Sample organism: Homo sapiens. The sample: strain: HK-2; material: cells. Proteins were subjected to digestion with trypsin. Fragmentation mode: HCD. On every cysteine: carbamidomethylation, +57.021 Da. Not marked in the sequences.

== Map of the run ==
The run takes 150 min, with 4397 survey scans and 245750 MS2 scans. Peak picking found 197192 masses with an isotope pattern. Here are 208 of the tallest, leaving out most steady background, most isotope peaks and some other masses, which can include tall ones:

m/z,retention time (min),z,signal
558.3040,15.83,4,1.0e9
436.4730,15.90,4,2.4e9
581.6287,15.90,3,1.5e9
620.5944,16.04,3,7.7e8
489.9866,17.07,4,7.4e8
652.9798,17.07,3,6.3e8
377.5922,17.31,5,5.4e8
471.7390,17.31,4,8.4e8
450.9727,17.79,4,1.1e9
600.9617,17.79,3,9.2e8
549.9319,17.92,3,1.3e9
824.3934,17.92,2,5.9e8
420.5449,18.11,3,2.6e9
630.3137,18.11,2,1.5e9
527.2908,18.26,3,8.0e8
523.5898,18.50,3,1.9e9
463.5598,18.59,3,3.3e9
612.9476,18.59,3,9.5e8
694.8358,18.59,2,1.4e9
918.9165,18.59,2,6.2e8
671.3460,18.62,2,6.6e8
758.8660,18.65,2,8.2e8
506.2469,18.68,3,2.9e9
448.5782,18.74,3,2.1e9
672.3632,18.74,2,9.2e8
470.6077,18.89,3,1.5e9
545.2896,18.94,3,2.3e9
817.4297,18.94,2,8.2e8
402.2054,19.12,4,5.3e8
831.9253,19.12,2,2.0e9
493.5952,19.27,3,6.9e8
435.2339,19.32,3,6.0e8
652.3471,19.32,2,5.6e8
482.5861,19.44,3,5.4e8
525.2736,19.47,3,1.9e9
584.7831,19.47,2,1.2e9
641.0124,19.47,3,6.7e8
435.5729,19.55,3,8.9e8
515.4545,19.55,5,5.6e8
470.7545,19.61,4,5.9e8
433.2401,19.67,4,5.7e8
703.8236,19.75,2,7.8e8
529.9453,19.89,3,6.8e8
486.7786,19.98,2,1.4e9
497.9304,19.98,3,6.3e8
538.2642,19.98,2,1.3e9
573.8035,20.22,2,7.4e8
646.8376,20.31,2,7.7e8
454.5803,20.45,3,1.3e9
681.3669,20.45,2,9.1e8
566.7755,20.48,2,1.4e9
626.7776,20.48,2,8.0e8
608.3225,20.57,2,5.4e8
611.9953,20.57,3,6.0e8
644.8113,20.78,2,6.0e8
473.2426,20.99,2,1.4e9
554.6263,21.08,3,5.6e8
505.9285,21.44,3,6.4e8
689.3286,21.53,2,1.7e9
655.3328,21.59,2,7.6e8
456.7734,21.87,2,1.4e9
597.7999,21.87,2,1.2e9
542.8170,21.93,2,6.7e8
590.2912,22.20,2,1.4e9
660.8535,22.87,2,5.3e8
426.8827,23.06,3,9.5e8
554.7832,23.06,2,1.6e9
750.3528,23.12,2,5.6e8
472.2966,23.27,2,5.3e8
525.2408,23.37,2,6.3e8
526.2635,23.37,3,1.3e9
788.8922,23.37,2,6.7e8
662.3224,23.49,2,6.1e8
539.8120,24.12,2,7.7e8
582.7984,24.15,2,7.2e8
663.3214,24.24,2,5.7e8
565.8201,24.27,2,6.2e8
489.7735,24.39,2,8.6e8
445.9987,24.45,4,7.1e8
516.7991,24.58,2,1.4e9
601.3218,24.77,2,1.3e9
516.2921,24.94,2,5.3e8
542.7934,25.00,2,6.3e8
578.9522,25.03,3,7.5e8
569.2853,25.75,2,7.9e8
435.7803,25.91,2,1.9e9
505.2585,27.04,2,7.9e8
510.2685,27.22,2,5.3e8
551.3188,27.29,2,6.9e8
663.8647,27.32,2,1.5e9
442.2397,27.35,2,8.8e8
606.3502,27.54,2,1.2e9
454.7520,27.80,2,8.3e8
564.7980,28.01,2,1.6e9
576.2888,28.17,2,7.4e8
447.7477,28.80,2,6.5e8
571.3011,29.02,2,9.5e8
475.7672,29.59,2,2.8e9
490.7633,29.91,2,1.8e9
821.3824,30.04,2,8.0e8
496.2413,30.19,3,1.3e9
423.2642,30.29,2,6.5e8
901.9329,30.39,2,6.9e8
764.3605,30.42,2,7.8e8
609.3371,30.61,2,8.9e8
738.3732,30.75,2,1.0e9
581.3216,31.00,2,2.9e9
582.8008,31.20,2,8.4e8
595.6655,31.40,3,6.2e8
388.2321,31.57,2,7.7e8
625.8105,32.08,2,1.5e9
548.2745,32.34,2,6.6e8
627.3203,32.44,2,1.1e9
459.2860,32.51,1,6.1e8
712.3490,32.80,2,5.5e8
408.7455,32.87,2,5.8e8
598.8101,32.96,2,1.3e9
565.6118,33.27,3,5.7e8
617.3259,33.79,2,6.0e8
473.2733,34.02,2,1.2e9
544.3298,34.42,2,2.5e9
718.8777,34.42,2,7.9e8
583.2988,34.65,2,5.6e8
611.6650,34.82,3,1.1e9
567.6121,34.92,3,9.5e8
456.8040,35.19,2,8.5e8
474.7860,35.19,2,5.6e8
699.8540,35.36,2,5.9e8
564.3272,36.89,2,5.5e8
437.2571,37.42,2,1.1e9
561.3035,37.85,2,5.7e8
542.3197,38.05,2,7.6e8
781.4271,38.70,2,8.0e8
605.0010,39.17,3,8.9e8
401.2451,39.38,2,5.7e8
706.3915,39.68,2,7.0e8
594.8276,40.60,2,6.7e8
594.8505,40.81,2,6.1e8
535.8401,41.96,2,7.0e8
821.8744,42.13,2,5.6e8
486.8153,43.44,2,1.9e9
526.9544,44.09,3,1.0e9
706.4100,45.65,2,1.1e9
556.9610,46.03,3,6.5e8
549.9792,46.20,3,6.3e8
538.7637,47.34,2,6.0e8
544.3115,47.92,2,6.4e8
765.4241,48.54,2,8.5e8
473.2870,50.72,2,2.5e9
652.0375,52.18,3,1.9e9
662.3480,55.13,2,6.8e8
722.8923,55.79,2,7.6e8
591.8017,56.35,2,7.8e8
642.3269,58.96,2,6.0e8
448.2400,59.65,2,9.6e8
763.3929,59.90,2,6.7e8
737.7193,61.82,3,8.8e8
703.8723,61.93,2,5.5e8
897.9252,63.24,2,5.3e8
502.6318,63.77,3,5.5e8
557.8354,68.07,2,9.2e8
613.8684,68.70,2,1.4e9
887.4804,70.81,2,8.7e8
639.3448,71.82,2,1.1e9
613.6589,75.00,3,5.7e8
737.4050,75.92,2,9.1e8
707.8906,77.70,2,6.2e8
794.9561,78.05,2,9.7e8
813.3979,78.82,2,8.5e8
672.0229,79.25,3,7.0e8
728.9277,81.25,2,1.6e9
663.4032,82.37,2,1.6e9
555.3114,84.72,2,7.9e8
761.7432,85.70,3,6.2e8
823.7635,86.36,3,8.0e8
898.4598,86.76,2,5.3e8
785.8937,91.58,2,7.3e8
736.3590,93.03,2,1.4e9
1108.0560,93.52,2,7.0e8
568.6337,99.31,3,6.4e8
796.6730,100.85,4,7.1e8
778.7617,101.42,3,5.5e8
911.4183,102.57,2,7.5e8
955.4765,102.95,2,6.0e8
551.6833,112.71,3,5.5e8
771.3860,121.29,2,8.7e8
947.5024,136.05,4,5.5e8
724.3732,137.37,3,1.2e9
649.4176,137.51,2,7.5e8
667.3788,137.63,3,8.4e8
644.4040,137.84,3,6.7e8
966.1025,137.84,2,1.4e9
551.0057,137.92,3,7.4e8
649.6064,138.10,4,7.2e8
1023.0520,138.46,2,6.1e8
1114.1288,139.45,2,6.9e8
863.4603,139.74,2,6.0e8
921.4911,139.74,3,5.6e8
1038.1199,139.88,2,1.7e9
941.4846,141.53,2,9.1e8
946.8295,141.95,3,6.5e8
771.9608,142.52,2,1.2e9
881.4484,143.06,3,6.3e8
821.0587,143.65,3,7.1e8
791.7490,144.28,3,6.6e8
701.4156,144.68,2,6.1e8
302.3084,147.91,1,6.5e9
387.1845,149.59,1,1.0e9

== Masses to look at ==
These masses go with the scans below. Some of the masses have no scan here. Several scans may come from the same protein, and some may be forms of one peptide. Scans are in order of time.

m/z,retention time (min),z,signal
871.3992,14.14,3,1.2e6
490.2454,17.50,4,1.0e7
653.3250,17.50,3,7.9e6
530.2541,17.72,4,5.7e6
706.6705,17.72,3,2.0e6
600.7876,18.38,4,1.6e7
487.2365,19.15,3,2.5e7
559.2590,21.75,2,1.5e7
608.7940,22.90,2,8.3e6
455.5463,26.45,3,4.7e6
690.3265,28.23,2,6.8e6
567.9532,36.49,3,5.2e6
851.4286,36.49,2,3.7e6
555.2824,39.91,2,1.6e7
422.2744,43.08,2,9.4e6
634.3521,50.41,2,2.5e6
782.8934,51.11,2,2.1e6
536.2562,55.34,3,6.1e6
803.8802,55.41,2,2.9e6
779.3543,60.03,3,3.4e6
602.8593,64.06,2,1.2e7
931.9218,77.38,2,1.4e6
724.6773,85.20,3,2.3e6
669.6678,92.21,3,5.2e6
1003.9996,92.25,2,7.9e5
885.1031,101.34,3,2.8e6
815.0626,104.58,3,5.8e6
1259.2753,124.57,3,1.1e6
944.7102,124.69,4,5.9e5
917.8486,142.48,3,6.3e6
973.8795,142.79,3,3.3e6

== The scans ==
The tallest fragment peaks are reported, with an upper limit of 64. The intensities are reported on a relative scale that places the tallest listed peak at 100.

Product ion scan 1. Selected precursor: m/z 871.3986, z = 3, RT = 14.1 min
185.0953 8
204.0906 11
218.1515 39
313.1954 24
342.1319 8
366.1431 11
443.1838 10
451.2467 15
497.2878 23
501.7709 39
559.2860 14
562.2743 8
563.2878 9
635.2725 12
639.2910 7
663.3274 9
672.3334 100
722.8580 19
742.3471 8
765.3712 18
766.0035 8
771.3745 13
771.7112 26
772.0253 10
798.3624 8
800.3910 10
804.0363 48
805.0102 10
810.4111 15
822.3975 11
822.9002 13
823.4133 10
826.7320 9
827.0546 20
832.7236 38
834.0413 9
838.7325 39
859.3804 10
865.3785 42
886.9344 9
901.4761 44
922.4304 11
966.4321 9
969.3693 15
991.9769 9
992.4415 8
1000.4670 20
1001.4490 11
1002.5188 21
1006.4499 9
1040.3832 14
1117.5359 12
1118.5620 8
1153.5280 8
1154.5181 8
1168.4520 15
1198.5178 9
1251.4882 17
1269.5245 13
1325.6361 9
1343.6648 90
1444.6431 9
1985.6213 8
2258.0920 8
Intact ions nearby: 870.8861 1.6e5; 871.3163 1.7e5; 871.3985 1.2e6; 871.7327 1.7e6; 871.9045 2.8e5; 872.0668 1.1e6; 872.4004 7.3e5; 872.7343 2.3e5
Labelled peaks: {"y2 +AK": 218.1515, "y6": 562.2743, "y9 +PNK": 901.4761, "y9++": 451.2467, "y10 +T": 1002.5188, "y10++": 501.7709, "y11 +D": 1117.5359, "y11++": 559.2860, "y13 +PE": 1343.6648, "y13++": 672.3334, "y14++ +T": 722.8580, "y16++ +AQ": 822.3975, "y17++ +E": 886.9344, "y18++ +A": 922.4304, "y23+++": 804.0363, "b9": 969.3693, "b10 +A": 1040.3832, "b11 +Q": 1168.4520, "b12 +T": 1269.5245, "y13-H2O": 1325.6361, "y13-H2O++": 663.3274, "y20-H3PO4++": 1000.4670, "b8-H3PO4": 742.3471, "b12-H2O": 1251.4882, "parent-H3PO4+++": 838.7325, "parent-H2O+++": 865.3785, "SP internal": 185.0953, "PED internal": 342.1319, "TPED internal": 443.1838, "y16++ isotope": 822.9002}
Best match: DSPSKS(+79.97)SAEAQTPEDTPNKSGAEAK (prob. 0.50) / DSPSKSS(+79.97)AEAQTPEDTPNKSGAEAK (prob. 0.25) / DS(+79.97)PSKSSAEAQTPEDTPNKSGAEAK (prob. 0.15)

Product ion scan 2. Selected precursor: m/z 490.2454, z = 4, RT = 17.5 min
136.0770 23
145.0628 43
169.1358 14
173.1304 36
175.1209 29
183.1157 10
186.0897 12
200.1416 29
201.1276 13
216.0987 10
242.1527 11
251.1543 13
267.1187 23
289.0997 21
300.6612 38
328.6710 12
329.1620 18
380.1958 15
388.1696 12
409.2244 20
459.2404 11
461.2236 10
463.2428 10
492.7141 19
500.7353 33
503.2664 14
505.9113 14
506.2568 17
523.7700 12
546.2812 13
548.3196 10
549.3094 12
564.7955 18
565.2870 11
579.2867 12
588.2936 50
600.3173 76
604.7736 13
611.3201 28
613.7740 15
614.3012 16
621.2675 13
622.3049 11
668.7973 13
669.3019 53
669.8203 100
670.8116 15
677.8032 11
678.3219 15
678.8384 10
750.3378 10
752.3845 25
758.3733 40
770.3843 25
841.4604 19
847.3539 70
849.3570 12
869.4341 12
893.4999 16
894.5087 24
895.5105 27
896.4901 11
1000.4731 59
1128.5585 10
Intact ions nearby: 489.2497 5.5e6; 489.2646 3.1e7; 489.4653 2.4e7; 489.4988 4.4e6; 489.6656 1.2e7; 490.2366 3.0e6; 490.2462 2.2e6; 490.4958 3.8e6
Labelled peaks: {"y1 +R": 175.1209, "y3 +FS": 409.2244, "y4 +H": 546.2812, "y8": 1000.4731, "y8++": 500.7353, "y9 +K": 1128.5585, "y9++": 564.7955, "y12++ +CQV": 758.3733, "y12+++": 505.9113, "b2 +SG": 145.0628, "b3 +A": 216.0987, "y5-H2O++": 328.6710, "y5-NH3++": 329.1620, "y11-NH3++": 669.8203, "NIC internal": 388.1696}
Best match: SGANICQVKPNDQHFSR (prob. 0.99)

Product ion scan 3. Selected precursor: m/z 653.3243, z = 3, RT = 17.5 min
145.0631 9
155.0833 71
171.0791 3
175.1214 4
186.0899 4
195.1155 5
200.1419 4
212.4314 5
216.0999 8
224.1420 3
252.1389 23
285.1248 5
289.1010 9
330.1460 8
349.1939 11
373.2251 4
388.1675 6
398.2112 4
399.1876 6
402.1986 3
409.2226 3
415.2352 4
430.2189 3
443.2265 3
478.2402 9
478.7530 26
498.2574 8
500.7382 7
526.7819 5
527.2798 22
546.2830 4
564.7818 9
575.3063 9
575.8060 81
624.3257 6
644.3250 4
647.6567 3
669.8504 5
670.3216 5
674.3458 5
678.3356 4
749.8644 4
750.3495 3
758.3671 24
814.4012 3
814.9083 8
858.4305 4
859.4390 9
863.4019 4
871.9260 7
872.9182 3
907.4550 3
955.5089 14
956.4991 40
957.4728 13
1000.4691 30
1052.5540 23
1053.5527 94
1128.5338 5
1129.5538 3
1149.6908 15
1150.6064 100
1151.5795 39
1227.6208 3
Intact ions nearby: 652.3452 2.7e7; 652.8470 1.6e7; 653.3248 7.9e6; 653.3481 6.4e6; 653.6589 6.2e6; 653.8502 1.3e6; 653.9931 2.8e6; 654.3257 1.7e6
The same neutral mass as scan 2, in a different charge state and at about the same time. Shared peaks include scan 2's y1, y3, y4, y8, y8++, y9, y9++ and y12++.
Labelled peaks: {"y1 +R": 175.1214, "y3 +FS": 409.2226, "y4 +H": 546.2830, "y5 +Q": 674.3458, "y8 +PND": 1000.4691, "y8++": 500.7382, "y9 +K": 1128.5338, "y9++": 564.7818, "y10 +V": 1227.6208, "y11++ +Q": 678.3356, "y12++ +C": 758.3671, "y13++ +I": 814.9083, "y14++ +N": 871.9260, "y15++ +A": 907.4550, "b2 +SG": 145.0631, "b3 +A": 216.0999, "b4 +N": 330.1460, "b5 +I": 443.2265, "y11-NH3++": 669.8504, "y12-NH3++": 749.8644, "y14-NH3++": 863.4019, "b11-H2O": 1151.5795, "a5": 415.2352, "parent-NH3+++": 647.6567, "NIC internal": 388.1675}
Best match: SGANICQVKPNDQHFSR (prob. 0.99)

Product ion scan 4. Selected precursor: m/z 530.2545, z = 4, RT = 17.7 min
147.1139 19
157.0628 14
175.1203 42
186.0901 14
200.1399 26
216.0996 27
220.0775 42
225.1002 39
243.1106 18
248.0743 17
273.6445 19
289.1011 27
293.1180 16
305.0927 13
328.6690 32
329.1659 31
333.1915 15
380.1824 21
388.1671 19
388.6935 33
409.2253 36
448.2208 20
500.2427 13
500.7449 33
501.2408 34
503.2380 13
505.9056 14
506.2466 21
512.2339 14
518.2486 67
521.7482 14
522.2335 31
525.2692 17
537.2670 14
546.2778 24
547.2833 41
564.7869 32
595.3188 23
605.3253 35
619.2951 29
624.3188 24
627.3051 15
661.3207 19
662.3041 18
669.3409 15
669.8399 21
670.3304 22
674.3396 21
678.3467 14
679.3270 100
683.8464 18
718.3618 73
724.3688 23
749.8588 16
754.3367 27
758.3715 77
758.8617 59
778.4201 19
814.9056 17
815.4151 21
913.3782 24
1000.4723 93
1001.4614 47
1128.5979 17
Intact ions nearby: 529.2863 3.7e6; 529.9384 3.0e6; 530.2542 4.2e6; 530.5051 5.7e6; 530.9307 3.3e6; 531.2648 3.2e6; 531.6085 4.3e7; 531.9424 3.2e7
Relative to scan 2, this peptide measures about 160.04 Da heavier. Shared peaks include scan 2's y1, y3, y4, y8, y8++, y9++, y12++ and y12+++. Shifted by that mass: that scan's b2 to 305.0927 (b3 here).
Labelled peaks: {"y1 +R": 175.1203, "y3 +FS": 409.2253, "y4 +H": 546.2778, "y4++": 273.6445, "y5 +Q": 674.3396, "y8 +PND": 1000.4723, "y8++": 500.7449, "y9++ +K": 564.7869, "y11++ +QV": 678.3467, "y12++ +C": 758.3715, "y12+++": 505.9056, "y13++ +I": 814.9056, "y16+++ +GAN": 624.3188, "b2 +CS": 248.0743, "b3 +G": 305.0927, "y5-H2O++": 328.6690, "y5-NH3++": 329.1659, "y10-H2O++": 605.3253, "y11-H2O++": 669.3409, "y11-NH3++": 669.8399, "y12-NH3++": 749.8588, "a2": 220.0775, "SGA internal": 216.0996, "GAN internal": 243.1106, "NIC internal": 388.1671}
Best match: CSGANICQVKPNDQHFSR (prob. 0.99)

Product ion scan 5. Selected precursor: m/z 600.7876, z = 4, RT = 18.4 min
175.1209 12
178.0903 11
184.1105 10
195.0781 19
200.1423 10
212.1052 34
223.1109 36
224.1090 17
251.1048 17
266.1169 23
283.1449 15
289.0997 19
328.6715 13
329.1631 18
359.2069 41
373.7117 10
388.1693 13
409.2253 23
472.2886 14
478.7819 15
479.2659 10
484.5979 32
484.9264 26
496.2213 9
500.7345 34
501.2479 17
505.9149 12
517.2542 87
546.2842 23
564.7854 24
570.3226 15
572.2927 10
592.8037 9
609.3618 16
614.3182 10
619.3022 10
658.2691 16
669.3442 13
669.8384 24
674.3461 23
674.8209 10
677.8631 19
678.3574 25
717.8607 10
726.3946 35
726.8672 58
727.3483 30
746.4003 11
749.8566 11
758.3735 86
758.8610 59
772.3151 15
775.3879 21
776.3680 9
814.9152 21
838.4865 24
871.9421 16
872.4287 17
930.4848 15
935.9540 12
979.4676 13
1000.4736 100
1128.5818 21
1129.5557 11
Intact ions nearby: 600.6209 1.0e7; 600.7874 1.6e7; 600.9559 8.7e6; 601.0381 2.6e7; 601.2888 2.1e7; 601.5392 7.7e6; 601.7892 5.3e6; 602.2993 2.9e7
Against scan 4, this peptide measures about 282.13 Da heavier. Recurring here: that scan's y5, y8, y8++, y9++, y11++, y12++, y12+++ and y13++.
Labelled peaks: {"y1 +R": 175.1209, "y3 +FS": 409.2253, "y4 +H": 546.2842, "y5 +Q": 674.3461, "y8 +PND": 1000.4736, "y8++": 500.7345, "y9 +K": 1128.5818, "y9++": 564.7854, "y10++ +V": 614.3182, "y11++ +Q": 678.3574, "y12++ +C": 758.3735, "y12+++": 505.9149, "y13++ +I": 814.9152, "y14++ +N": 871.9421, "y16++ +GA": 935.9540, "y17++ +S": 979.4676, "b2 +NP": 212.1052, "b3 +A": 283.1449, "b7": 658.2691, "b8 +N": 772.3151, "y5-H2O++": 328.6715, "y5-NH3++": 329.1631, "y11-H2O++": 669.3442, "y11-NH3++": 669.8384, "y12-NH3++": 749.8566, "b2-NH3": 195.0781, "b3-NH3": 266.1169, "a2": 184.1105, "CQ internal": 289.0997, "NIC internal": 388.1693}
Best match: NPACSGANICQVKPNDQHFSR (prob. 0.99)

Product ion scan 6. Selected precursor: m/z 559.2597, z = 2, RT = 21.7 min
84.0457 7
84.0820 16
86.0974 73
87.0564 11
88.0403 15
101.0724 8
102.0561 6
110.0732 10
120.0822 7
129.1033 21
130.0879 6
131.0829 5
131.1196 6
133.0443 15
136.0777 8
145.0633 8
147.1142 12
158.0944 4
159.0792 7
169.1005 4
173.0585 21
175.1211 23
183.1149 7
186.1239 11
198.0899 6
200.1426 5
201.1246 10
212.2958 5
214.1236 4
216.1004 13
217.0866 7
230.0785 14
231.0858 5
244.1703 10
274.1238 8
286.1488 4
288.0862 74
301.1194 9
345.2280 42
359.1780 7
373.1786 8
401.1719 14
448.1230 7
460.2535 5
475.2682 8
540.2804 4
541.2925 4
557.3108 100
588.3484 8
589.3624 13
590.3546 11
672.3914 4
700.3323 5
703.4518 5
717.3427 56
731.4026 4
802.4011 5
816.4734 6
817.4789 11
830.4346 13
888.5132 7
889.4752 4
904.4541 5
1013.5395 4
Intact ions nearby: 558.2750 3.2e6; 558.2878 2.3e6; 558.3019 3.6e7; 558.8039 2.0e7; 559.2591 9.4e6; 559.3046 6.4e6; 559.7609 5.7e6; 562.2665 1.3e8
Labelled peaks: {"y1 +R": 175.1211, "y3 +GI": 345.2280, "y4 +D": 460.2535, "y5 +P": 557.3108, "y6 +C": 717.3427, "y6++": 359.1780, "y7 +L": 830.4346, "b2 +DG": 173.0585, "b3 +D": 288.0862, "b4 +L": 401.1719, "y1-NH3": 158.0944, "y5-NH3": 540.2804, "a1": 88.0403, "a2": 145.0633, "a4": 373.1786, "LC internal": 274.1238, "immonium L/I": 86.0974, "immonium C(cam)": 133.0443}
Best match: DGDLCPDGIR (prob. 0.99)

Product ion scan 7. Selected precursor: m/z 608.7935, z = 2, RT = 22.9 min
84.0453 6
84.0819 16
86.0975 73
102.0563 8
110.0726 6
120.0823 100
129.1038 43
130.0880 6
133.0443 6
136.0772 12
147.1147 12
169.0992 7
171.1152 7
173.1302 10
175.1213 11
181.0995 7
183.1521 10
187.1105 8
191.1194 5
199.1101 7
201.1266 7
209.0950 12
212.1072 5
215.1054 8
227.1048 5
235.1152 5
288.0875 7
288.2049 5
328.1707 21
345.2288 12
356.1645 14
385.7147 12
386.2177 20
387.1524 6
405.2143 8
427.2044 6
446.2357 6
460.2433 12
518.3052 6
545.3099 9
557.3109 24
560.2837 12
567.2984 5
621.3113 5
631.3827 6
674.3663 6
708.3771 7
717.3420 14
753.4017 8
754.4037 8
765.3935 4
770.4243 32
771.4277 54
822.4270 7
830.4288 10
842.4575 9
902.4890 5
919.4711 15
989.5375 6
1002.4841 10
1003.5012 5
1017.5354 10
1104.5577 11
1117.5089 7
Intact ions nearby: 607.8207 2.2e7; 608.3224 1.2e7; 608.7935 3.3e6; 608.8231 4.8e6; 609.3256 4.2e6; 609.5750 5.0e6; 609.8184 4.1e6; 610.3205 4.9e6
Compared with scan 6, the neutral mass is about 99.07 Da heavier. The peaks in common include that scan's y1, y3, y5, y6 and y7. Moved by the same mass: that scan's b3 to 387.1524 (b4 here).
Labelled peaks: {"y1 +R": 175.1213, "y2 +I": 288.2049, "y3 +G": 345.2288, "y5 +PD": 557.3109, "y6 +C": 717.3420, "y7 +L": 830.4288, "y9 +GD": 1002.4841, "y10 +D": 1117.5089, "b2 +VD": 215.1054, "b4 +GD": 387.1524, "a2": 187.1105, "DGD internal": 288.0875, "immonium L/I": 86.0975, "immonium C(cam)": 133.0443}
Best match: VDGDLCPDGIR (prob. 0.99)

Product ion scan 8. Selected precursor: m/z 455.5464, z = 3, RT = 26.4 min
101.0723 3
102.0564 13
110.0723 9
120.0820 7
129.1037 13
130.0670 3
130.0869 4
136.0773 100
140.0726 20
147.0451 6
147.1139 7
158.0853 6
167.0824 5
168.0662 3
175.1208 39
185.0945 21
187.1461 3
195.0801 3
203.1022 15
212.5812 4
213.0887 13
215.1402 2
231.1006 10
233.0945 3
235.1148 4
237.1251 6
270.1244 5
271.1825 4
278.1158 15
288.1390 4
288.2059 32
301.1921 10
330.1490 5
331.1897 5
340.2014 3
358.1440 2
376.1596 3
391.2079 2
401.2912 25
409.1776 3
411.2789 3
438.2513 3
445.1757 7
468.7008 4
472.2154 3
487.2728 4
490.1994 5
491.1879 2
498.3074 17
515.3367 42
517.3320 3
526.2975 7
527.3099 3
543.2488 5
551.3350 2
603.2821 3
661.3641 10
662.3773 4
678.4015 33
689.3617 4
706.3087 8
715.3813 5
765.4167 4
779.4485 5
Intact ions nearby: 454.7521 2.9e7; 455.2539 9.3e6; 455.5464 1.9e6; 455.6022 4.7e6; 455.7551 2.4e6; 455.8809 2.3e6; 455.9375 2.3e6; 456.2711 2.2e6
Labelled peaks: {"y1 +R": 175.1208, "y3 +CH": 472.2154, "y4 +A": 543.2488, "y5 +Y": 706.3087, "y7++ +TE": 468.7008, "y6-H2O++": 409.1776, "a1": 102.0564, "a2": 288.1390, "immonium H": 110.0723, "immonium Y": 136.0773}
Best match: EWITEYACHR (prob. 0.40)

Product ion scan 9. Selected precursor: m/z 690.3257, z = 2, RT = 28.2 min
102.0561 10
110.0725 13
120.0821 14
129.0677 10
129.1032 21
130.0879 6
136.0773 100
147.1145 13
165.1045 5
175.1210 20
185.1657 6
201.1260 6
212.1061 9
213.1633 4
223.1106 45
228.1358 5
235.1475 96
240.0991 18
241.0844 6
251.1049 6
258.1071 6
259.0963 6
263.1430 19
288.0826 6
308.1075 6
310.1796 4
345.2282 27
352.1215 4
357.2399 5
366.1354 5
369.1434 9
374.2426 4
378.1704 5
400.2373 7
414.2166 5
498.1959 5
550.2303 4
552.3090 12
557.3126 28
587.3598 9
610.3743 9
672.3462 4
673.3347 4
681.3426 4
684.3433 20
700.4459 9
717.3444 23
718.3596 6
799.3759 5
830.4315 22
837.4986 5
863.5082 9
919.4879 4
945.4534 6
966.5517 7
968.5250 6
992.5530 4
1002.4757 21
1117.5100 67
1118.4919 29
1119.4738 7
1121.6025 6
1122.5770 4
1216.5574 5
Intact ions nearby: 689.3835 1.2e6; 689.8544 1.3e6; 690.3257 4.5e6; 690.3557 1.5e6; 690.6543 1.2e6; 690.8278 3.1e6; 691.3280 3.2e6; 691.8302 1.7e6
Relative to scan 7, this peptide measures about 163.06 Da heavier. Shared peaks include that scan's y1, y3, y5, y6, y7, y9 and y10. Shifted by that mass: that scan's b2 to 378.1704 (b3 here), b4 to 550.2303 (b5 here).
Labelled peaks: {"y1 +R": 175.1210, "y3 +GI": 345.2282, "y5 +PD": 557.3126, "y6 +C": 717.3444, "y7 +L": 830.4315, "y8 +D": 945.4534, "y9 +G": 1002.4757, "y10 +D": 1117.5100, "y11 +V": 1216.5574, "b2 +YV": 263.1430, "b3 +D": 378.1704, "b5 +GD": 550.2303, "a2": 235.1475, "immonium Y": 136.0773}
Best match: YVDGDLCPDGIR (prob. 0.99)

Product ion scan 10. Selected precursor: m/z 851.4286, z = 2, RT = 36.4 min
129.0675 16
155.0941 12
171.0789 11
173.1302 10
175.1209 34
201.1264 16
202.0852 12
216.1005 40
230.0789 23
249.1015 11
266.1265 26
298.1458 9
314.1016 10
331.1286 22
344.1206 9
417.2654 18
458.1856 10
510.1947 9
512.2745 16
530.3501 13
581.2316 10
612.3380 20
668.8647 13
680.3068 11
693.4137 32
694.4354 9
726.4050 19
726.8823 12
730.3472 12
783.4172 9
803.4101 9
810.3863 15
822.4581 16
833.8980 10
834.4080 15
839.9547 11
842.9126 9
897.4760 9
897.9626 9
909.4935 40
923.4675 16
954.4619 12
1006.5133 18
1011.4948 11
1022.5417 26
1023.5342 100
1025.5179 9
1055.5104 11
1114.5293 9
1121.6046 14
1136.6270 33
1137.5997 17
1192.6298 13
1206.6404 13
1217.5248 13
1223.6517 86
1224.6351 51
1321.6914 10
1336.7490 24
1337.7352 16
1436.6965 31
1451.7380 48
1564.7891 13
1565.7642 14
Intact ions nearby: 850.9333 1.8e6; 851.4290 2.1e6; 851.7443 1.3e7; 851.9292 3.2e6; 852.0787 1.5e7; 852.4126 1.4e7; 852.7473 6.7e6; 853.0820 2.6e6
Labelled peaks: {"y1 +R": 175.1209, "y7": 810.3863, "y8 +L": 923.4675, "y9 +V": 1022.5417, "y10 +V": 1121.6046, "y11 +A": 1192.6298, "y12 +E": 1321.6914, "y13 +D": 1436.6965, "y14 +Q": 1564.7891, "b2 +HQ": 266.1265, "b4 +DE": 510.1947, "b5 +A": 581.2316, "b6 +V": 680.3068, "b2-NH3": 249.1015, "parent-NH3++": 842.9126}
Best match: HQDEAVVLSYVNGDR (prob. 0.99)

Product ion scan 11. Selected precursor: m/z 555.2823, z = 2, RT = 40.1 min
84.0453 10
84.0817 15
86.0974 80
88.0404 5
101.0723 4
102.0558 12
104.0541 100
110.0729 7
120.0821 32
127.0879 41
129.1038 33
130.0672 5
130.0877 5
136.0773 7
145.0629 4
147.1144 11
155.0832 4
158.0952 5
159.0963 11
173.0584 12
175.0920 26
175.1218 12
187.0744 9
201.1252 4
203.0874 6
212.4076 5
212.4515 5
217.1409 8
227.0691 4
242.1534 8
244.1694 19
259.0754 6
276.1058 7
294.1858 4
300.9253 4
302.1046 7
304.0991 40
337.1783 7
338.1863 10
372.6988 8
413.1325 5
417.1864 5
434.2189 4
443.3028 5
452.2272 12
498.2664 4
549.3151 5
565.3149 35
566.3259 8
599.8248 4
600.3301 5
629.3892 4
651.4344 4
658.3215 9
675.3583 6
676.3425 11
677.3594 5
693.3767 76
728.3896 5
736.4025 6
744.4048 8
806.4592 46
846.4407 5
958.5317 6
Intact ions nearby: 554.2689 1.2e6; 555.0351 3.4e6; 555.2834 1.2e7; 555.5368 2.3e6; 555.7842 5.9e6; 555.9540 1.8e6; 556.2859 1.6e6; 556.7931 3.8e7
Labelled peaks: {"y1 +R": 175.1218, "y2 +Y": 338.1863, "y3 +N": 452.2272, "y4 +L": 565.3149, "y5 +Q": 693.3767, "y6 +I": 806.4592, "b2 +DG": 173.0584, "b3 +M": 304.0991, "b4 +I": 417.1864, "b6 +QL": 658.3215, "y1-NH3": 158.0952, "y3-H2O": 434.2189, "y5-NH3": 676.3425, "a1": 88.0404, "a2": 145.0629, "a3": 276.1058, "IQ internal": 242.1534, "immonium Q-NH3": 84.0453, "immonium L/I": 86.0974, "immonium Q": 101.0723, "immonium M": 104.0541, "immonium Y": 136.0773}
Best match: DGMIQLNYR (prob. 0.99)

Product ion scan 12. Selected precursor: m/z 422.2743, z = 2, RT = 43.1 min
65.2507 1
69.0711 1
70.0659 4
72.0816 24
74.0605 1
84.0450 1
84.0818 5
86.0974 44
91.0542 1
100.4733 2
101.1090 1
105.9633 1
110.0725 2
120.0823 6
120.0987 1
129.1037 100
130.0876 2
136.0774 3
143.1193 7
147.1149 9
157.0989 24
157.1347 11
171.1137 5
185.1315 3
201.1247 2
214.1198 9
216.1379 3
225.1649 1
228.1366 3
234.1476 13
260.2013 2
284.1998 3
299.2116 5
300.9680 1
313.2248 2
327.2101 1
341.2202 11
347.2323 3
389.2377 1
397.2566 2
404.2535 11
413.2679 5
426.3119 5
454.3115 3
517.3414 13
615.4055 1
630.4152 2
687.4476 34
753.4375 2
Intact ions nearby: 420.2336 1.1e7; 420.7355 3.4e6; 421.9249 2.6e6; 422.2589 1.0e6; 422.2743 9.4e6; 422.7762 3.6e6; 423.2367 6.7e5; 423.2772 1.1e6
Labelled peaks: {"y1 +K": 147.1149, "y2 +S": 234.1476, "y3 +I": 347.2323, "y4 +G": 404.2535, "y5 +L": 517.3414, "y6 +L": 630.4152, "y7 +G": 687.4476, "b2 +GV": 157.0989, "b3 +G": 214.1198, "b4 +L": 327.2101, "y1-NH3": 130.0876, "y2-H2O": 216.1379, "a2": 129.1037, "a4": 299.2116, "parent-H2O++": 413.2679, "GL-CO internal": 143.1193, "GL internal": 171.1137, "IS internal": 201.1247, "GLL internal": 284.1998, "GLLG internal": 341.2202, "immonium V": 72.0816, "immonium K-NH3": 84.0818, "immonium L/I": 86.0974, "immonium K": 101.1090}
Best match: GVGLLGISK (prob. 0.99)

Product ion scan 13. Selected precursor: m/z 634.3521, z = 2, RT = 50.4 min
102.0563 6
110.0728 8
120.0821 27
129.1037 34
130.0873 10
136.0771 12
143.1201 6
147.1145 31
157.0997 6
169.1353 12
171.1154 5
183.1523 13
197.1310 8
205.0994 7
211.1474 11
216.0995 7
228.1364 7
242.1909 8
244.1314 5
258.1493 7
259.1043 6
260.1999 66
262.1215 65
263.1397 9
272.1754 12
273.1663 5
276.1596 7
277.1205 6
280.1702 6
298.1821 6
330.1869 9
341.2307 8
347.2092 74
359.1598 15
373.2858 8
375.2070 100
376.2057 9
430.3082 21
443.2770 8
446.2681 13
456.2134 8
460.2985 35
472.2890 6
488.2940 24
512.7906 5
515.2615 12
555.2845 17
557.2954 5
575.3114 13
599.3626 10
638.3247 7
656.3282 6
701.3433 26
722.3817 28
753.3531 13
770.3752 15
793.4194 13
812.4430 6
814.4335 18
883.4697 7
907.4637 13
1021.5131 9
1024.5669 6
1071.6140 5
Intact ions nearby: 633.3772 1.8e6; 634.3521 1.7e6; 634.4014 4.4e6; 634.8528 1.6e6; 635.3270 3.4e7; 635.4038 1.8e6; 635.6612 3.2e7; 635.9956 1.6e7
Labelled peaks: {"y2 +PR": 272.1754, "y5 +GGE": 515.2615, "y6 +W": 701.3433, "y7 +I": 814.4335, "y9 +PI": 1024.5669, "y9++": 512.7906, "b2 +VG": 157.0997, "b3 +S": 244.1314, "a2": 129.1037, "immonium E": 102.0563}
Best match: VGSPIIWGGEPR (prob. 0.85)

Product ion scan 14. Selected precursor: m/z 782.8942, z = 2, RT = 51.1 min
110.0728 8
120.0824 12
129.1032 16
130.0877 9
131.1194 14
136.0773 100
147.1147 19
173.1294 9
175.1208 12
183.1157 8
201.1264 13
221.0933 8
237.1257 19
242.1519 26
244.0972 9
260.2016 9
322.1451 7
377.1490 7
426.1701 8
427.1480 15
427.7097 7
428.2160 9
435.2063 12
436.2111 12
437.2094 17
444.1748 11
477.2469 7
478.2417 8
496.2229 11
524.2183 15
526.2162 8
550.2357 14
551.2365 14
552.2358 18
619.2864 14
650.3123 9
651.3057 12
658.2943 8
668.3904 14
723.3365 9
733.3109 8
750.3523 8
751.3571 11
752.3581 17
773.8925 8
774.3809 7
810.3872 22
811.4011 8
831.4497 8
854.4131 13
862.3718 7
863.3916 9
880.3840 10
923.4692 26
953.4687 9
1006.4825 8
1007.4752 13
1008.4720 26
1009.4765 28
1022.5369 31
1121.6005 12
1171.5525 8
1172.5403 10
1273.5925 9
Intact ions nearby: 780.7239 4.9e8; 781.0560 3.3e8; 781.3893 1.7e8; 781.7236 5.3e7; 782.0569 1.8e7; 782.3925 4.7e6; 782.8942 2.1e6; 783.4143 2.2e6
Relative to scan 10, this peptide measures about 137.07 Da lighter. Shared peaks include that scan's y1, y7, y8, y9 and y10.
Labelled peaks: {"y1 +R": 175.1208, "y6": 723.3365, "y7 +S": 810.3872, "y8 +L": 923.4692, "y9 +V": 1022.5369, "y10 +V": 1121.6005, "b2 +QD": 244.0972, "b4 +EA": 444.1748, "b4-H2O": 426.1701, "b4-NH3": 427.1480, "b5-NH3": 526.2162, "parent-H2O++": 773.8925, "parent-NH3++": 774.3809, "immonium Y": 136.0773}
Best match: QDEAVVLSYVNGDR (prob. 0.99)

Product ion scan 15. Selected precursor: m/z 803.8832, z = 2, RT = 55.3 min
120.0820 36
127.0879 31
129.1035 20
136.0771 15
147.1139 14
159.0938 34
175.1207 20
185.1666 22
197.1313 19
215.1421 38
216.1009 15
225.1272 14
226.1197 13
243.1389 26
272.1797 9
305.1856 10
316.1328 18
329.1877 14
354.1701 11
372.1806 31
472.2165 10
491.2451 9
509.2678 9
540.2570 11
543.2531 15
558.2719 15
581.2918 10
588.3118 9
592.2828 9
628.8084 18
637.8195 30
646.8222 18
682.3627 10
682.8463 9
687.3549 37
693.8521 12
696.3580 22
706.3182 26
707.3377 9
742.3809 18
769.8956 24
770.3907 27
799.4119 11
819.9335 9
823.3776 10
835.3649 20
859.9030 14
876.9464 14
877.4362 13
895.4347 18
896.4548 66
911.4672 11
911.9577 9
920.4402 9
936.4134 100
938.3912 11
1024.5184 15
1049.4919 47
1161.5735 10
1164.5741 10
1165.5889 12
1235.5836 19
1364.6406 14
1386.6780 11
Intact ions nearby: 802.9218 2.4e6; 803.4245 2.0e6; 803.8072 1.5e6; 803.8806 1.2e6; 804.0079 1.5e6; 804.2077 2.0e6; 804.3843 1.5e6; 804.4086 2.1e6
Labelled peaks: {"y1 +R": 175.1207, "y3 +CH": 472.2165, "y4 +A": 543.2531, "y5 +Y": 706.3182, "y6 +E": 835.3649, "y7 +T": 936.4134, "y8 +I": 1049.4919, "y9 +W": 1235.5836, "y10 +E": 1364.6406, "b2 +EI": 243.1389, "b3 +E": 372.1806, "b4 +W": 558.2719, "b2-H2O": 225.1272, "b3-H2O": 354.1701, "b4-H2O": 540.2570, "a2": 215.1421, "immonium Y": 136.0771, "immonium W": 159.0938}
Best match: EIEWITEYACHR (prob. 0.99)

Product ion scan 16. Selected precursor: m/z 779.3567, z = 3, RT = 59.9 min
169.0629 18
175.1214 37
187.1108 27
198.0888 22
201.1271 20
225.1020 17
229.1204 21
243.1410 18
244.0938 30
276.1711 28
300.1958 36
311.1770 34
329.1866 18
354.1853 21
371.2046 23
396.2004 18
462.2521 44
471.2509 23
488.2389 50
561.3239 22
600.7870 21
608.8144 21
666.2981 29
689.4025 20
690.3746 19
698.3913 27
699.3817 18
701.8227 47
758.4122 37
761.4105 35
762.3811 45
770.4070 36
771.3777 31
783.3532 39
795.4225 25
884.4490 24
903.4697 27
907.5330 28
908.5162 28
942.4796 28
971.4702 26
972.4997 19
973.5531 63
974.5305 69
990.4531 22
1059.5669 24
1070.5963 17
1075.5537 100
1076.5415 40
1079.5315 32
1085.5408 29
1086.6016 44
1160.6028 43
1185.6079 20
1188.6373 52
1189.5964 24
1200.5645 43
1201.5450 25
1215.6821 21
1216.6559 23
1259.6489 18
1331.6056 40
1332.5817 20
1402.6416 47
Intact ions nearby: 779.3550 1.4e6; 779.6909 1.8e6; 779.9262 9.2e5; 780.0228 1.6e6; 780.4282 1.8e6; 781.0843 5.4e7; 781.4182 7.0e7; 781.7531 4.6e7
Labelled peaks: {"y1 +R": 175.1214, "y3 +TW": 462.2521, "y4 +V": 561.3239, "y5 +H": 698.3913, "y7 +GE": 884.4490, "y8 +S": 971.4702, "y9 +N": 1085.5408, "y10 +D": 1200.5645, "y10++": 600.7870, "y11 +M": 1331.6056, "y11++": 666.2981, "y12 +A": 1402.6416, "y12++": 701.8227, "y13++ +Y": 783.3532, "y17++": 990.4531, "b3 +EGG": 244.0938, "b2-H2O": 169.0629, "b5-H2O": 396.2004}
Best match: EGGLGGNWYAMDNSGEHVTWR (prob. 0.90)

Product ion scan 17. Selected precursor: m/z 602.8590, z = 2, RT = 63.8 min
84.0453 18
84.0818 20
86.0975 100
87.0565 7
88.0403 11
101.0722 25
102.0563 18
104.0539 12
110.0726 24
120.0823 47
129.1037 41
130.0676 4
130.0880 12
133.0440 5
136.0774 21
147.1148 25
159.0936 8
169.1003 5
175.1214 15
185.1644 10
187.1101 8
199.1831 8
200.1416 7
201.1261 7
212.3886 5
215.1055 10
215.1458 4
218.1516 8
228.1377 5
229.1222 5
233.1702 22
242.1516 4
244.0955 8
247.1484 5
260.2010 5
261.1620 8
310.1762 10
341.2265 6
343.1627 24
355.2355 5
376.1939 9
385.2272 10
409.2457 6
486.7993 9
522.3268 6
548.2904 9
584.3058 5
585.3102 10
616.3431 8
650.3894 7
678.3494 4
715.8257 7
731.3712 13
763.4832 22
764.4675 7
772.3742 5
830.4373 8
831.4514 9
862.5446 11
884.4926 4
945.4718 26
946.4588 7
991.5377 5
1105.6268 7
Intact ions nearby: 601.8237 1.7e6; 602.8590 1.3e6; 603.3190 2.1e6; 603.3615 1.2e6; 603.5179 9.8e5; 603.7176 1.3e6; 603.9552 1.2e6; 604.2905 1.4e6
Labelled peaks: {"y1 +K": 147.1148, "y2 +Y": 310.1762, "y3 +V": 409.2457, "y4 +L": 522.3268, "y5 +Q": 650.3894, "y6 +L": 763.4832, "y7 +V": 862.5446, "y9 +DQ": 1105.6268, "b2 +VD": 215.1055, "b3 +Q": 343.1627, "y1-H2O": 129.1037, "y1-NH3": 130.0880, "a2": 187.1101, "LQL internal": 355.2355, "immonium Q-NH3": 84.0453, "immonium K-NH3": 84.0818, "immonium L/I": 86.0975, "immonium D": 88.0403, "immonium Q": 101.0722, "immonium Y": 136.0774}
Best match: VDQVLQLVYK (prob. 0.99)

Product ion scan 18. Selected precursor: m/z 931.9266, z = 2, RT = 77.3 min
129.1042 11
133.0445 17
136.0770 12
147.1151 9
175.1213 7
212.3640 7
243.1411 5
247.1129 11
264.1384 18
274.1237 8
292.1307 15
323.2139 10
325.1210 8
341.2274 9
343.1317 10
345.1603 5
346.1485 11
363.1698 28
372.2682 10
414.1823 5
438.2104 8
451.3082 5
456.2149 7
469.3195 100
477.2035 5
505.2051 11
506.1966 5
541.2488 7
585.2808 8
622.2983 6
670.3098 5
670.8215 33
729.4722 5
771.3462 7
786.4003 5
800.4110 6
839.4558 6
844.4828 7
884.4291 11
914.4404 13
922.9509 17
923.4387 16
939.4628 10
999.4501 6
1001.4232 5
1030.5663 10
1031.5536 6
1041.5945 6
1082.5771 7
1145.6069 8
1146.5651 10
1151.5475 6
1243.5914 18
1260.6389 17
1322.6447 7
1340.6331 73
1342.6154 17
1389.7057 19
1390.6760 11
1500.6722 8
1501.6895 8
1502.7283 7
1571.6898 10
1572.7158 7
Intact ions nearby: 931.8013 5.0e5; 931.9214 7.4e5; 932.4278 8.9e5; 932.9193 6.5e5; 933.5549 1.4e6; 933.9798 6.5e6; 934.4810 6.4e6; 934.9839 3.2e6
Labelled peaks: {"y1 +K": 147.1151, "y4 +CSF": 541.2488, "y6 +TE": 771.3462, "y7 +L": 884.4291, "y8 +D": 999.4501, "y10 +PF": 1243.5914, "y10++": 622.2983, "y11 +P": 1340.6331, "y11++": 670.8215, "y12 +C": 1500.6722, "y13 +A": 1571.6898, "b2 +QY": 292.1307, "b3 +A": 363.1698, "y1-H2O": 129.1042, "y11-H2O": 1322.6447, "b2-H2O": 274.1237, "b3-H2O": 345.1603, "b3-NH3": 346.1485, "a2": 264.1384, "immonium C(cam)": 133.0445, "immonium Y": 136.0770}
Best match: QYACPPFDLTECSFK (prob. 0.90)

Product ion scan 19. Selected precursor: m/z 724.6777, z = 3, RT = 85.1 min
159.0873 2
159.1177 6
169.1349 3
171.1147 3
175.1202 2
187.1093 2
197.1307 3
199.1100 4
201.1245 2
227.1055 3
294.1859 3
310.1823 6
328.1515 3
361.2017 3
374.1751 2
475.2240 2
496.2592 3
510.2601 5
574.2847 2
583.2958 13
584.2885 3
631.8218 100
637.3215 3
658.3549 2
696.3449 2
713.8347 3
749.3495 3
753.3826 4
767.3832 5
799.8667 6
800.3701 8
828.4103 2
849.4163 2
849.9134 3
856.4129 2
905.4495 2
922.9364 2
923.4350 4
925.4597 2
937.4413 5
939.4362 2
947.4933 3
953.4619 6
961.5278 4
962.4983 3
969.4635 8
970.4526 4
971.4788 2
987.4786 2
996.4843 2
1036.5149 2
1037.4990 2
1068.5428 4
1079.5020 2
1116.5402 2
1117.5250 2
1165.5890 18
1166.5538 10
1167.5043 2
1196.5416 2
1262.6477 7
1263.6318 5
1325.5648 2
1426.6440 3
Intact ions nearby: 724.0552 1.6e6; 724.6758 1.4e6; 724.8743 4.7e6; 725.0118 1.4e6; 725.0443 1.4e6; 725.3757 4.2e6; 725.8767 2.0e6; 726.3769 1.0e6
Labelled peaks: {"y1 +R": 175.1202, "y2 +W": 361.2017, "y4 +FE": 637.3215, "y5 +Y": 800.3701, "y6 +H": 937.4413, "y7 +V": 1036.5149, "y8 +C": 1196.5416, "y9 +E": 1325.5648, "y10 +T": 1426.6440, "y10++": 713.8347, "y11++ +A": 749.3495, "y12++ +T": 799.8667, "y13++ +V": 849.4163, "y14++ +F": 922.9364, "b2 +TP": 199.1100, "b3 +E": 328.1515, "b4 +F": 475.2240, "b5 +V": 574.2847, "a2": 171.1147, "y13++ isotope": 849.9134, "y14++ isotope": 923.4350}
Best match: TPEFVTATECVHYFEWR (prob. 0.99)

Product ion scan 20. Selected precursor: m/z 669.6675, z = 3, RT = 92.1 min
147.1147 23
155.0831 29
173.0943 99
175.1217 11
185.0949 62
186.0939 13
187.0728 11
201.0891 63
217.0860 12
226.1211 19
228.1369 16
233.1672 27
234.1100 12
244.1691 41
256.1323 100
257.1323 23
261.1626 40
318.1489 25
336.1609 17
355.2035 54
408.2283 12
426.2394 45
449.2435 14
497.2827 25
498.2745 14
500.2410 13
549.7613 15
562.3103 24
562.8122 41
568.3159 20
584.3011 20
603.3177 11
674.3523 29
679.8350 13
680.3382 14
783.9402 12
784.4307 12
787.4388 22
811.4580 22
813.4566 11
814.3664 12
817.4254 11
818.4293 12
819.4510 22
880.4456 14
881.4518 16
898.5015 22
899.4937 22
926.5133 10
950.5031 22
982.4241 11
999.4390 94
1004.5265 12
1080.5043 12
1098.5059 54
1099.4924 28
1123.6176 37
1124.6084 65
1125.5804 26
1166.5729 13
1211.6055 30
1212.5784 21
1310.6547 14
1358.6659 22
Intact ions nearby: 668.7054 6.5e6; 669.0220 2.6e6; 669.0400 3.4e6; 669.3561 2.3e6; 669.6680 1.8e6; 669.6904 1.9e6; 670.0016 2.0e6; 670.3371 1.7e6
Labelled peaks: {"y1 +K": 147.1147, "y4 +HNW": 584.3011, "y8": 999.4390, "y9 +V": 1098.5059, "y9++": 549.7613, "y10 +L": 1211.6055, "y11 +F": 1358.6659, "y11++": 679.8350, "b2 +AE": 201.0891, "y9-H2O": 1080.5043, "a2": 173.0943, "STF-H2O internal": 318.1489, "STF internal": 336.1609, "STFL internal": 449.2435, "y11++ isotope": 680.3382}
Best match: AESTFLFLVGQDDHNWK (prob. 0.90)

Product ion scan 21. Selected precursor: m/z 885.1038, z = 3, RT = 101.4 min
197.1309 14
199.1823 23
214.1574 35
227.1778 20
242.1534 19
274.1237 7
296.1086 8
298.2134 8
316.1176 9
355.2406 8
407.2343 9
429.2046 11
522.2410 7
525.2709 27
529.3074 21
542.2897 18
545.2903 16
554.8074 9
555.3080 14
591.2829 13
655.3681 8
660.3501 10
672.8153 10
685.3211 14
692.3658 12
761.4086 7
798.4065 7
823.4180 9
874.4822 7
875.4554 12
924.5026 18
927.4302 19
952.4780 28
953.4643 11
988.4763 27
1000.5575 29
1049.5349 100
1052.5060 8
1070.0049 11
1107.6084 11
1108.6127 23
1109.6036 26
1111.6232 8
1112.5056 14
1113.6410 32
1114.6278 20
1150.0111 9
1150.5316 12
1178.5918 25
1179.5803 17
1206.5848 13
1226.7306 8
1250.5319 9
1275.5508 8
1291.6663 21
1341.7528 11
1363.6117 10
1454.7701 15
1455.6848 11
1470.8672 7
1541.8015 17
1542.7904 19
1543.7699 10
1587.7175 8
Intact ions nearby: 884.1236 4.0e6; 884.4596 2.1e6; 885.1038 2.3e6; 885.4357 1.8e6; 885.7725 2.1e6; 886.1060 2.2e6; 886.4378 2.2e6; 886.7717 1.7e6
Labelled peaks: {"y4": 545.2903, "y5 +F": 692.3658, "y7 +PY": 952.4780, "y8 +P": 1049.5349, "y8++": 525.2709, "y9 +E": 1178.5918, "y10 +I": 1291.6663, "y16++": 988.4763, "y17++ +Y": 1070.0049, "y18++ +C": 1150.0111, "y19++ +I": 1206.5848, "b2 +QI": 242.1534, "b3 +I": 355.2406, "b10-H2O++": 591.2829, "b11-H2O++": 672.8153, "b13-NH3": 1587.7175, "a2": 214.1574}
Best match: QIICYPETGHYIEPPYFPLCR (prob. 0.90)

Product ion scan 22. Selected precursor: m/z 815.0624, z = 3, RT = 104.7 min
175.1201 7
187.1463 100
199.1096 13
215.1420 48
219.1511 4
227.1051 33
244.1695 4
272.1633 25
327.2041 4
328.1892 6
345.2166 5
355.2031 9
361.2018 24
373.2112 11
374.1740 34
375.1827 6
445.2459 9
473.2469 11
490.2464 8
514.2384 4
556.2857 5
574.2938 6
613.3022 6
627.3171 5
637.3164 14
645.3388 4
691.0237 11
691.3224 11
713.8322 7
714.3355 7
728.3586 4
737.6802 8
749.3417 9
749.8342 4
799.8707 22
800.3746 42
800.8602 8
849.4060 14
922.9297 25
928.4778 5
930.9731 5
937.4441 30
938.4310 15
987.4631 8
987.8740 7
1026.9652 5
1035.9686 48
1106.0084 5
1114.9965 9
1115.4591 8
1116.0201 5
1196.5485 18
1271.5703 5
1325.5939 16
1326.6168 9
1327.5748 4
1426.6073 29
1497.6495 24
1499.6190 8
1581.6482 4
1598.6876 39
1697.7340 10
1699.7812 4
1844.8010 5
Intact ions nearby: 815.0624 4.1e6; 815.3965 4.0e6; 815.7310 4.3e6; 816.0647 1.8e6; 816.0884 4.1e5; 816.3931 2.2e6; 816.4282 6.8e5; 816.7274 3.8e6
Compared with scan 19, this peptide measures about 271.15 Da heavier. The peaks in common include scan 19's y6, y8, y9, y10++, y11++, y12++, y13++ and y14++.
Labelled peaks: {"y1 +R": 175.1201, "y2 +W": 361.2018, "y3 +E": 490.2464, "y4 +F": 637.3164, "y5 +Y": 800.3746, "y6 +H": 937.4441, "y8 +CV": 1196.5485, "y9 +E": 1325.5939, "y10 +T": 1426.6073, "y10++": 713.8322, "y11 +A": 1497.6495, "y11++": 749.3417, "y12 +T": 1598.6876, "y12++": 799.8707, "y13++ +V": 849.4060, "y14++ +F": 922.9297, "y15++ +E": 987.4631, "y16++ +P": 1035.9686, "y18++ +GT": 1114.9965, "b2 +TL": 215.1420, "b3 +G": 272.1633, "b4 +T": 373.2112, "y12-NH3": 1581.6482, "y16-H2O++": 1026.9652, "y18-H2O++": 1106.0084, "b4-H2O": 355.2031, "b7-H2O": 728.3586, "b9-H2O": 928.4778, "a2": 187.1463, "a3": 244.1695, "a4": 345.2166, "TP internal": 199.1096, "PE internal": 227.1051, "PEF internal": 374.1740, "PEFV internal": 473.2469, "PEFVT internal": 574.2938, "y10++ isotope": 714.3355}
Best match: TLGTPEFVTATECVHYFEWR (prob. 0.99)

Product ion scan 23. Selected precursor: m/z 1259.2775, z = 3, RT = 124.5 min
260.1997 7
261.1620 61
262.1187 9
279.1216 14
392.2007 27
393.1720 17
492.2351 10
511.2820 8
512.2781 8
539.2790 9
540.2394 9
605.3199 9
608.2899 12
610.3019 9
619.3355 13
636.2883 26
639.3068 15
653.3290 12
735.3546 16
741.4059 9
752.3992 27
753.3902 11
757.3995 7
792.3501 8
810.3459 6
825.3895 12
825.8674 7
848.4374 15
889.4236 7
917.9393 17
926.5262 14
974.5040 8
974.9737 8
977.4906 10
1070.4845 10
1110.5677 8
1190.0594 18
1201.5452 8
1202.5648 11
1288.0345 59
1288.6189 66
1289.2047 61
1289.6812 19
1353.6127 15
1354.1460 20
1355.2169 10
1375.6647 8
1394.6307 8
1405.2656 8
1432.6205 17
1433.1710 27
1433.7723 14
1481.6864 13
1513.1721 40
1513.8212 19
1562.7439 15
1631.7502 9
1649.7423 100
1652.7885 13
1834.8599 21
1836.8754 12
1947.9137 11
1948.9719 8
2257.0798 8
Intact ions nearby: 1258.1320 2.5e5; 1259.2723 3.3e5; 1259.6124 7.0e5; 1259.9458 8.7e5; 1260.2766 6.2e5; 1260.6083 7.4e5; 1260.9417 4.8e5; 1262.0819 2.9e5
Labelled peaks: {"y2 +LK": 260.1997, "y5 +TEE": 619.3355, "y7 +TQ": 848.4374, "y8 +E": 977.4906, "y12": 1394.6307, "y15 +PAS": 1649.7423, "y15++": 825.3895, "y16++ +K": 889.4236, "y17 +G": 1834.8599, "y17++": 917.9393, "y18 +L": 1947.9137, "y22++": 1190.0594, "b2 +IF": 261.1620, "b3 +M": 392.2007, "b4 +F": 539.2790, "b5 +N": 653.3290, "b6 +V": 752.3992, "b9 +CGT": 1070.4845, "b10 +M": 1201.5452, "y15-H2O": 1631.7502, "b5-NH3": 636.2883, "b6-NH3": 735.3546}
Best match: IFMFNVCGTMPVCGTILGKPASGCEAETQTEELK (prob. 0.90)

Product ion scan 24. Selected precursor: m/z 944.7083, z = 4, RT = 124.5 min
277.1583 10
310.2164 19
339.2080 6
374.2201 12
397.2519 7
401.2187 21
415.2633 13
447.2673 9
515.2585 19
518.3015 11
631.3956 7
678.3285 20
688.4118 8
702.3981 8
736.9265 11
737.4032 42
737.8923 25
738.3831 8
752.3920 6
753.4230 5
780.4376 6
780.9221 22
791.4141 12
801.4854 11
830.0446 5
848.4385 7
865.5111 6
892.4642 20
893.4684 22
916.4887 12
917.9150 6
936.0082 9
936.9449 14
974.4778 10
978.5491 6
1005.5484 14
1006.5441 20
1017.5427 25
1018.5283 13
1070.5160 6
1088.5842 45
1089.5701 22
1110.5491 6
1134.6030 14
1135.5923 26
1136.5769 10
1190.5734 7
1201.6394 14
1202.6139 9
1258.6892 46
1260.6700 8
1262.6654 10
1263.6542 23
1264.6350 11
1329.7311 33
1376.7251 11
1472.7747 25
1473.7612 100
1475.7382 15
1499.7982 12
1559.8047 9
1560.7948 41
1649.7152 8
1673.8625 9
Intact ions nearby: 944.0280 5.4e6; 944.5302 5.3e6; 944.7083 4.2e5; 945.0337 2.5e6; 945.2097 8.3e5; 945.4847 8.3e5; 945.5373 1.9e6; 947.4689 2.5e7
Same neutral mass as scan 23, in a different charge state and at about the same time. The peaks in common include that scan's b6, y7 and y15.
Labelled peaks: {"y7": 848.4385, "y15": 1649.7152, "y17++ +GK": 917.9150, "y18++ +L": 974.4778, "b6": 752.3920}
Best match: IFMFNVCGTMPVCGTILGKPASGCEAETQTEELK (prob. 0.60)
Probable second peptide in the scan: ITISPLQELTLYNPER, charge 2, m/z 944.03; its peaks: y3 401.2187, y4 515.2585, y12 1472.7747, y13 1559.8047

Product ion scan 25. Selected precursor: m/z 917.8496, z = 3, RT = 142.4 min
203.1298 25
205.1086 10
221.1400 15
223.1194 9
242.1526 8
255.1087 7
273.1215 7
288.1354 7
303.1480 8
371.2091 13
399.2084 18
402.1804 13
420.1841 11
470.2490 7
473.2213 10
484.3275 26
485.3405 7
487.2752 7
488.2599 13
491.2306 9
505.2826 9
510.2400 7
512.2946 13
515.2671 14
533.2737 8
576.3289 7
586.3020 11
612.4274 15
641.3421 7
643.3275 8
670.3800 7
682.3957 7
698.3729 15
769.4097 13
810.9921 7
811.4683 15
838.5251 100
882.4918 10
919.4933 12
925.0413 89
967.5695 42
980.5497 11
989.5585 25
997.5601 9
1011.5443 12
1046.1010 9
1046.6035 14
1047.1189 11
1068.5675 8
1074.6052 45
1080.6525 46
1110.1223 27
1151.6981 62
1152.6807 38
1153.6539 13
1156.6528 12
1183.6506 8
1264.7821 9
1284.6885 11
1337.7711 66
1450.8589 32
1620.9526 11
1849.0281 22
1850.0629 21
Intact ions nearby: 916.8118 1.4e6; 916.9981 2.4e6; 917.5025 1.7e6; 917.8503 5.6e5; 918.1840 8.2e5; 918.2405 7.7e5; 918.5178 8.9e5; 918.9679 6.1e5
Labelled peaks: {"y4": 484.3275, "y5 +K": 612.4274, "y7 +PE": 838.5251, "y8 +E": 967.5695, "y9 +L": 1080.6525, "y10 +A": 1151.6981, "y11 +W": 1337.7711, "y12 +L": 1450.8589, "y14 +GL": 1620.9526, "y14++": 810.9921, "y16 +PM": 1849.0281, "y16++": 925.0413, "y17++ +E": 989.5585, "y18++ +L": 1046.1010, "y19++ +G": 1074.6052, "y20++ +A": 1110.1223, "y21++ +F": 1183.6506, "b3 +ALG": 242.1526, "b6 +GSF": 533.2737, "y17-H2O++": 980.5497, "b6-H2O": 515.2671, "b7-H2O": 586.3020, "b8-H2O": 643.3275, "a6": 505.2826, "LWA internal": 371.2091, "PMGL internal": 399.2084, "PMGLL internal": 512.2946, "PMGLLW internal": 698.3729, "y18++ isotope": 1046.6035}
Best match: ALGGSFAGLEPMGLLWALEPEKPLVR (prob. 0.99)

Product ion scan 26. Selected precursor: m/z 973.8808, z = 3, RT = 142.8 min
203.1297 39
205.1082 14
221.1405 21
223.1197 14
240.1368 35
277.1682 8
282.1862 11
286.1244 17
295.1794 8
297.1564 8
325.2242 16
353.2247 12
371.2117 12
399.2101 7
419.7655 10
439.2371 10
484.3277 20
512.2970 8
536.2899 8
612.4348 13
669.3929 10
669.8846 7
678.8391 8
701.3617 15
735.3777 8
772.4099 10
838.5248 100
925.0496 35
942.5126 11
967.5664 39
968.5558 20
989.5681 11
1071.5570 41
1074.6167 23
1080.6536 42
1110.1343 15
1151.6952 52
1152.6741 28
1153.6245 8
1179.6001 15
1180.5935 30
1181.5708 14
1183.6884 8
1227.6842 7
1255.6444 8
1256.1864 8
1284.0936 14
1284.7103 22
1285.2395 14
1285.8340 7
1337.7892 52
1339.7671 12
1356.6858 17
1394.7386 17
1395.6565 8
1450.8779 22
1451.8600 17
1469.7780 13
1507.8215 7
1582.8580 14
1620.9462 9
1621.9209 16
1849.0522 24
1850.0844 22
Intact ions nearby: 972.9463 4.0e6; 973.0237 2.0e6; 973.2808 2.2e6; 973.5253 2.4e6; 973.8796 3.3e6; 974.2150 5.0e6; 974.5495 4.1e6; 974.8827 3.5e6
Against scan 25, this peptide measures about 168.09 Da heavier. Recurring here: scan 25's y11, y12, y14, y16, y16++, y17++, y19++ and y20++. Moved by the same mass: that scan's b6 to 701.3617 (b8 here).
Labelled peaks: {"y4": 484.3277, "y5 +K": 612.4348, "y7 +PE": 838.5248, "y7++": 419.7655, "y8 +E": 967.5664, "y9 +L": 1080.6536, "y10 +A": 1151.6952, "y11 +W": 1337.7892, "y11++": 669.3929, "y12 +L": 1450.8779, "y14 +GL": 1620.9462, "y16 +PM": 1849.0522, "y16++": 925.0496, "y17++ +E": 989.5681, "y19++ +GL": 1074.6167, "y20++ +A": 1110.1343, "b3 +APA": 240.1368, "b4 +L": 353.2247, "b8": 701.3617, "b9 +A": 772.4099, "b11 +GL": 942.5126, "b12 +E": 1071.5570, "b15 +PMG": 1356.6858, "b16 +L": 1469.7780, "b17 +L": 1582.8580, "b7-H2O": 536.2899, "PAL internal": 282.1862, "PMG internal": 286.1244, "LWA internal": 371.2117, "PMGL internal": 399.2101, "PMGLL internal": 512.2970}
Best match: APALGGSFAGLEPMGLLWALEPEKPLVR (prob. 0.98)

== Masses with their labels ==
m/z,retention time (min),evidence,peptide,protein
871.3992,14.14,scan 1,DSPSKS(+79.97)SAEAQTPEDTPNKSGAEAK (site uncertain),TGOLN2
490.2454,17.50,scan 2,SGANICQVKPNDQHFSR,IGF2R
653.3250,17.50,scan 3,SGANICQVKPNDQHFSR,IGF2R
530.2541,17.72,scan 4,CSGANICQVKPNDQHFSR,IGF2R
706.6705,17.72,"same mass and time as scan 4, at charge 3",CSGANICQVKPNDQHFSR,IGF2R
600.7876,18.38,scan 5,NPACSGANICQVKPNDQHFSR,IGF2R
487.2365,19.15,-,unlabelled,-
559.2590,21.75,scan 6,DGDLCPDGIR,IGF2R
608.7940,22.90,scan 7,VDGDLCPDGIR,IGF2R
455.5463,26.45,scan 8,EWITEYACHR (only a guess),"IGF2R, if the peptide is right"
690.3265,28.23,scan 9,YVDGDLCPDGIR,IGF2R
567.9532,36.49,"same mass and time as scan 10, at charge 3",HQDEAVVLSYVNGDR,IGF2R
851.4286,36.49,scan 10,HQDEAVVLSYVNGDR,IGF2R
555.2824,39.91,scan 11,DGMIQLNYR,IGF2R
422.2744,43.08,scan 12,GVGLLGISK,ACOT2 (or a close relative)
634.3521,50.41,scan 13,VGSPIIWGGEPR,ACOT2 (or a close relative)
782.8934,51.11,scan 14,QDEAVVLSYVNGDR,IGF2R
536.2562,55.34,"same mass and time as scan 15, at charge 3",EIEWITEYACHR,IGF2R
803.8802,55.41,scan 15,EIEWITEYACHR,IGF2R
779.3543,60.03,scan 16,EGGLGGNWYAMDNSGEHVTWR,IGF2R
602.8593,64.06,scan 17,VDQVLQLVYK,IGF2R
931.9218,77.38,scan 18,QYACPPFDLTECSFK,IGF2R
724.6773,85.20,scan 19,TPEFVTATECVHYFEWR,IGF2R
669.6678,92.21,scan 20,AESTFLFLVGQDDHNWK,ACOT2 (or a close relative)
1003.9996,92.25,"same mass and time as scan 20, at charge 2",AESTFLFLVGQDDHNWK,ACOT2 (or a close relative)
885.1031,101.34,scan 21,QIICYPETGHYIEPPYFPLCR,ACOT2 (or a close relative)
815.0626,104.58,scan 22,TLGTPEFVTATECVHYFEWR,IGF2R
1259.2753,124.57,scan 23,IFMFNVCGTMPVCGTILGKPASGCEAETQTEELK,IGF2R
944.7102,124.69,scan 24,IFMFNVCGTMPVCGTILGKPASGCEAETQTEELK (uncertain),"IGF2R, if the peptide is right"
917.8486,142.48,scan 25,ALGGSFAGLEPMGLLWALEPEKPLVR,ACOT2 (or a close relative)
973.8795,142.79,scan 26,APALGGSFAGLEPMGLLWALEPEKPLVR,ACOT2 (or a close relative)

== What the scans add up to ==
- Scans 2, 3, 4, 5, 6, 7, 9, 10, 11, 14, 15, 16, 17, 18, 19, 22 and 23: 16 peptides of Cation-independent mannose-6-phosphate receptor (IGF2R, P11717). These scans cover residues 137-156, 309-320, 702-710, 787-807, 964-997, 1358-1372, 1455-1466, 1584-1593, 1878-1892 and 2185-2205 of its 2491 residues. Scans 8 and 24 may belong here too.
- Scans 12, 13, 20, 21, 25 and 26: 6 peptides of Acyl-coenzyme A thioesterase 2, mitochondrial (ACOT2, P49753). These scans cover residues 127-154, 287-295, 376-392, 413-433 and 440-451 of its 483 residues. Each could also come from a close relative.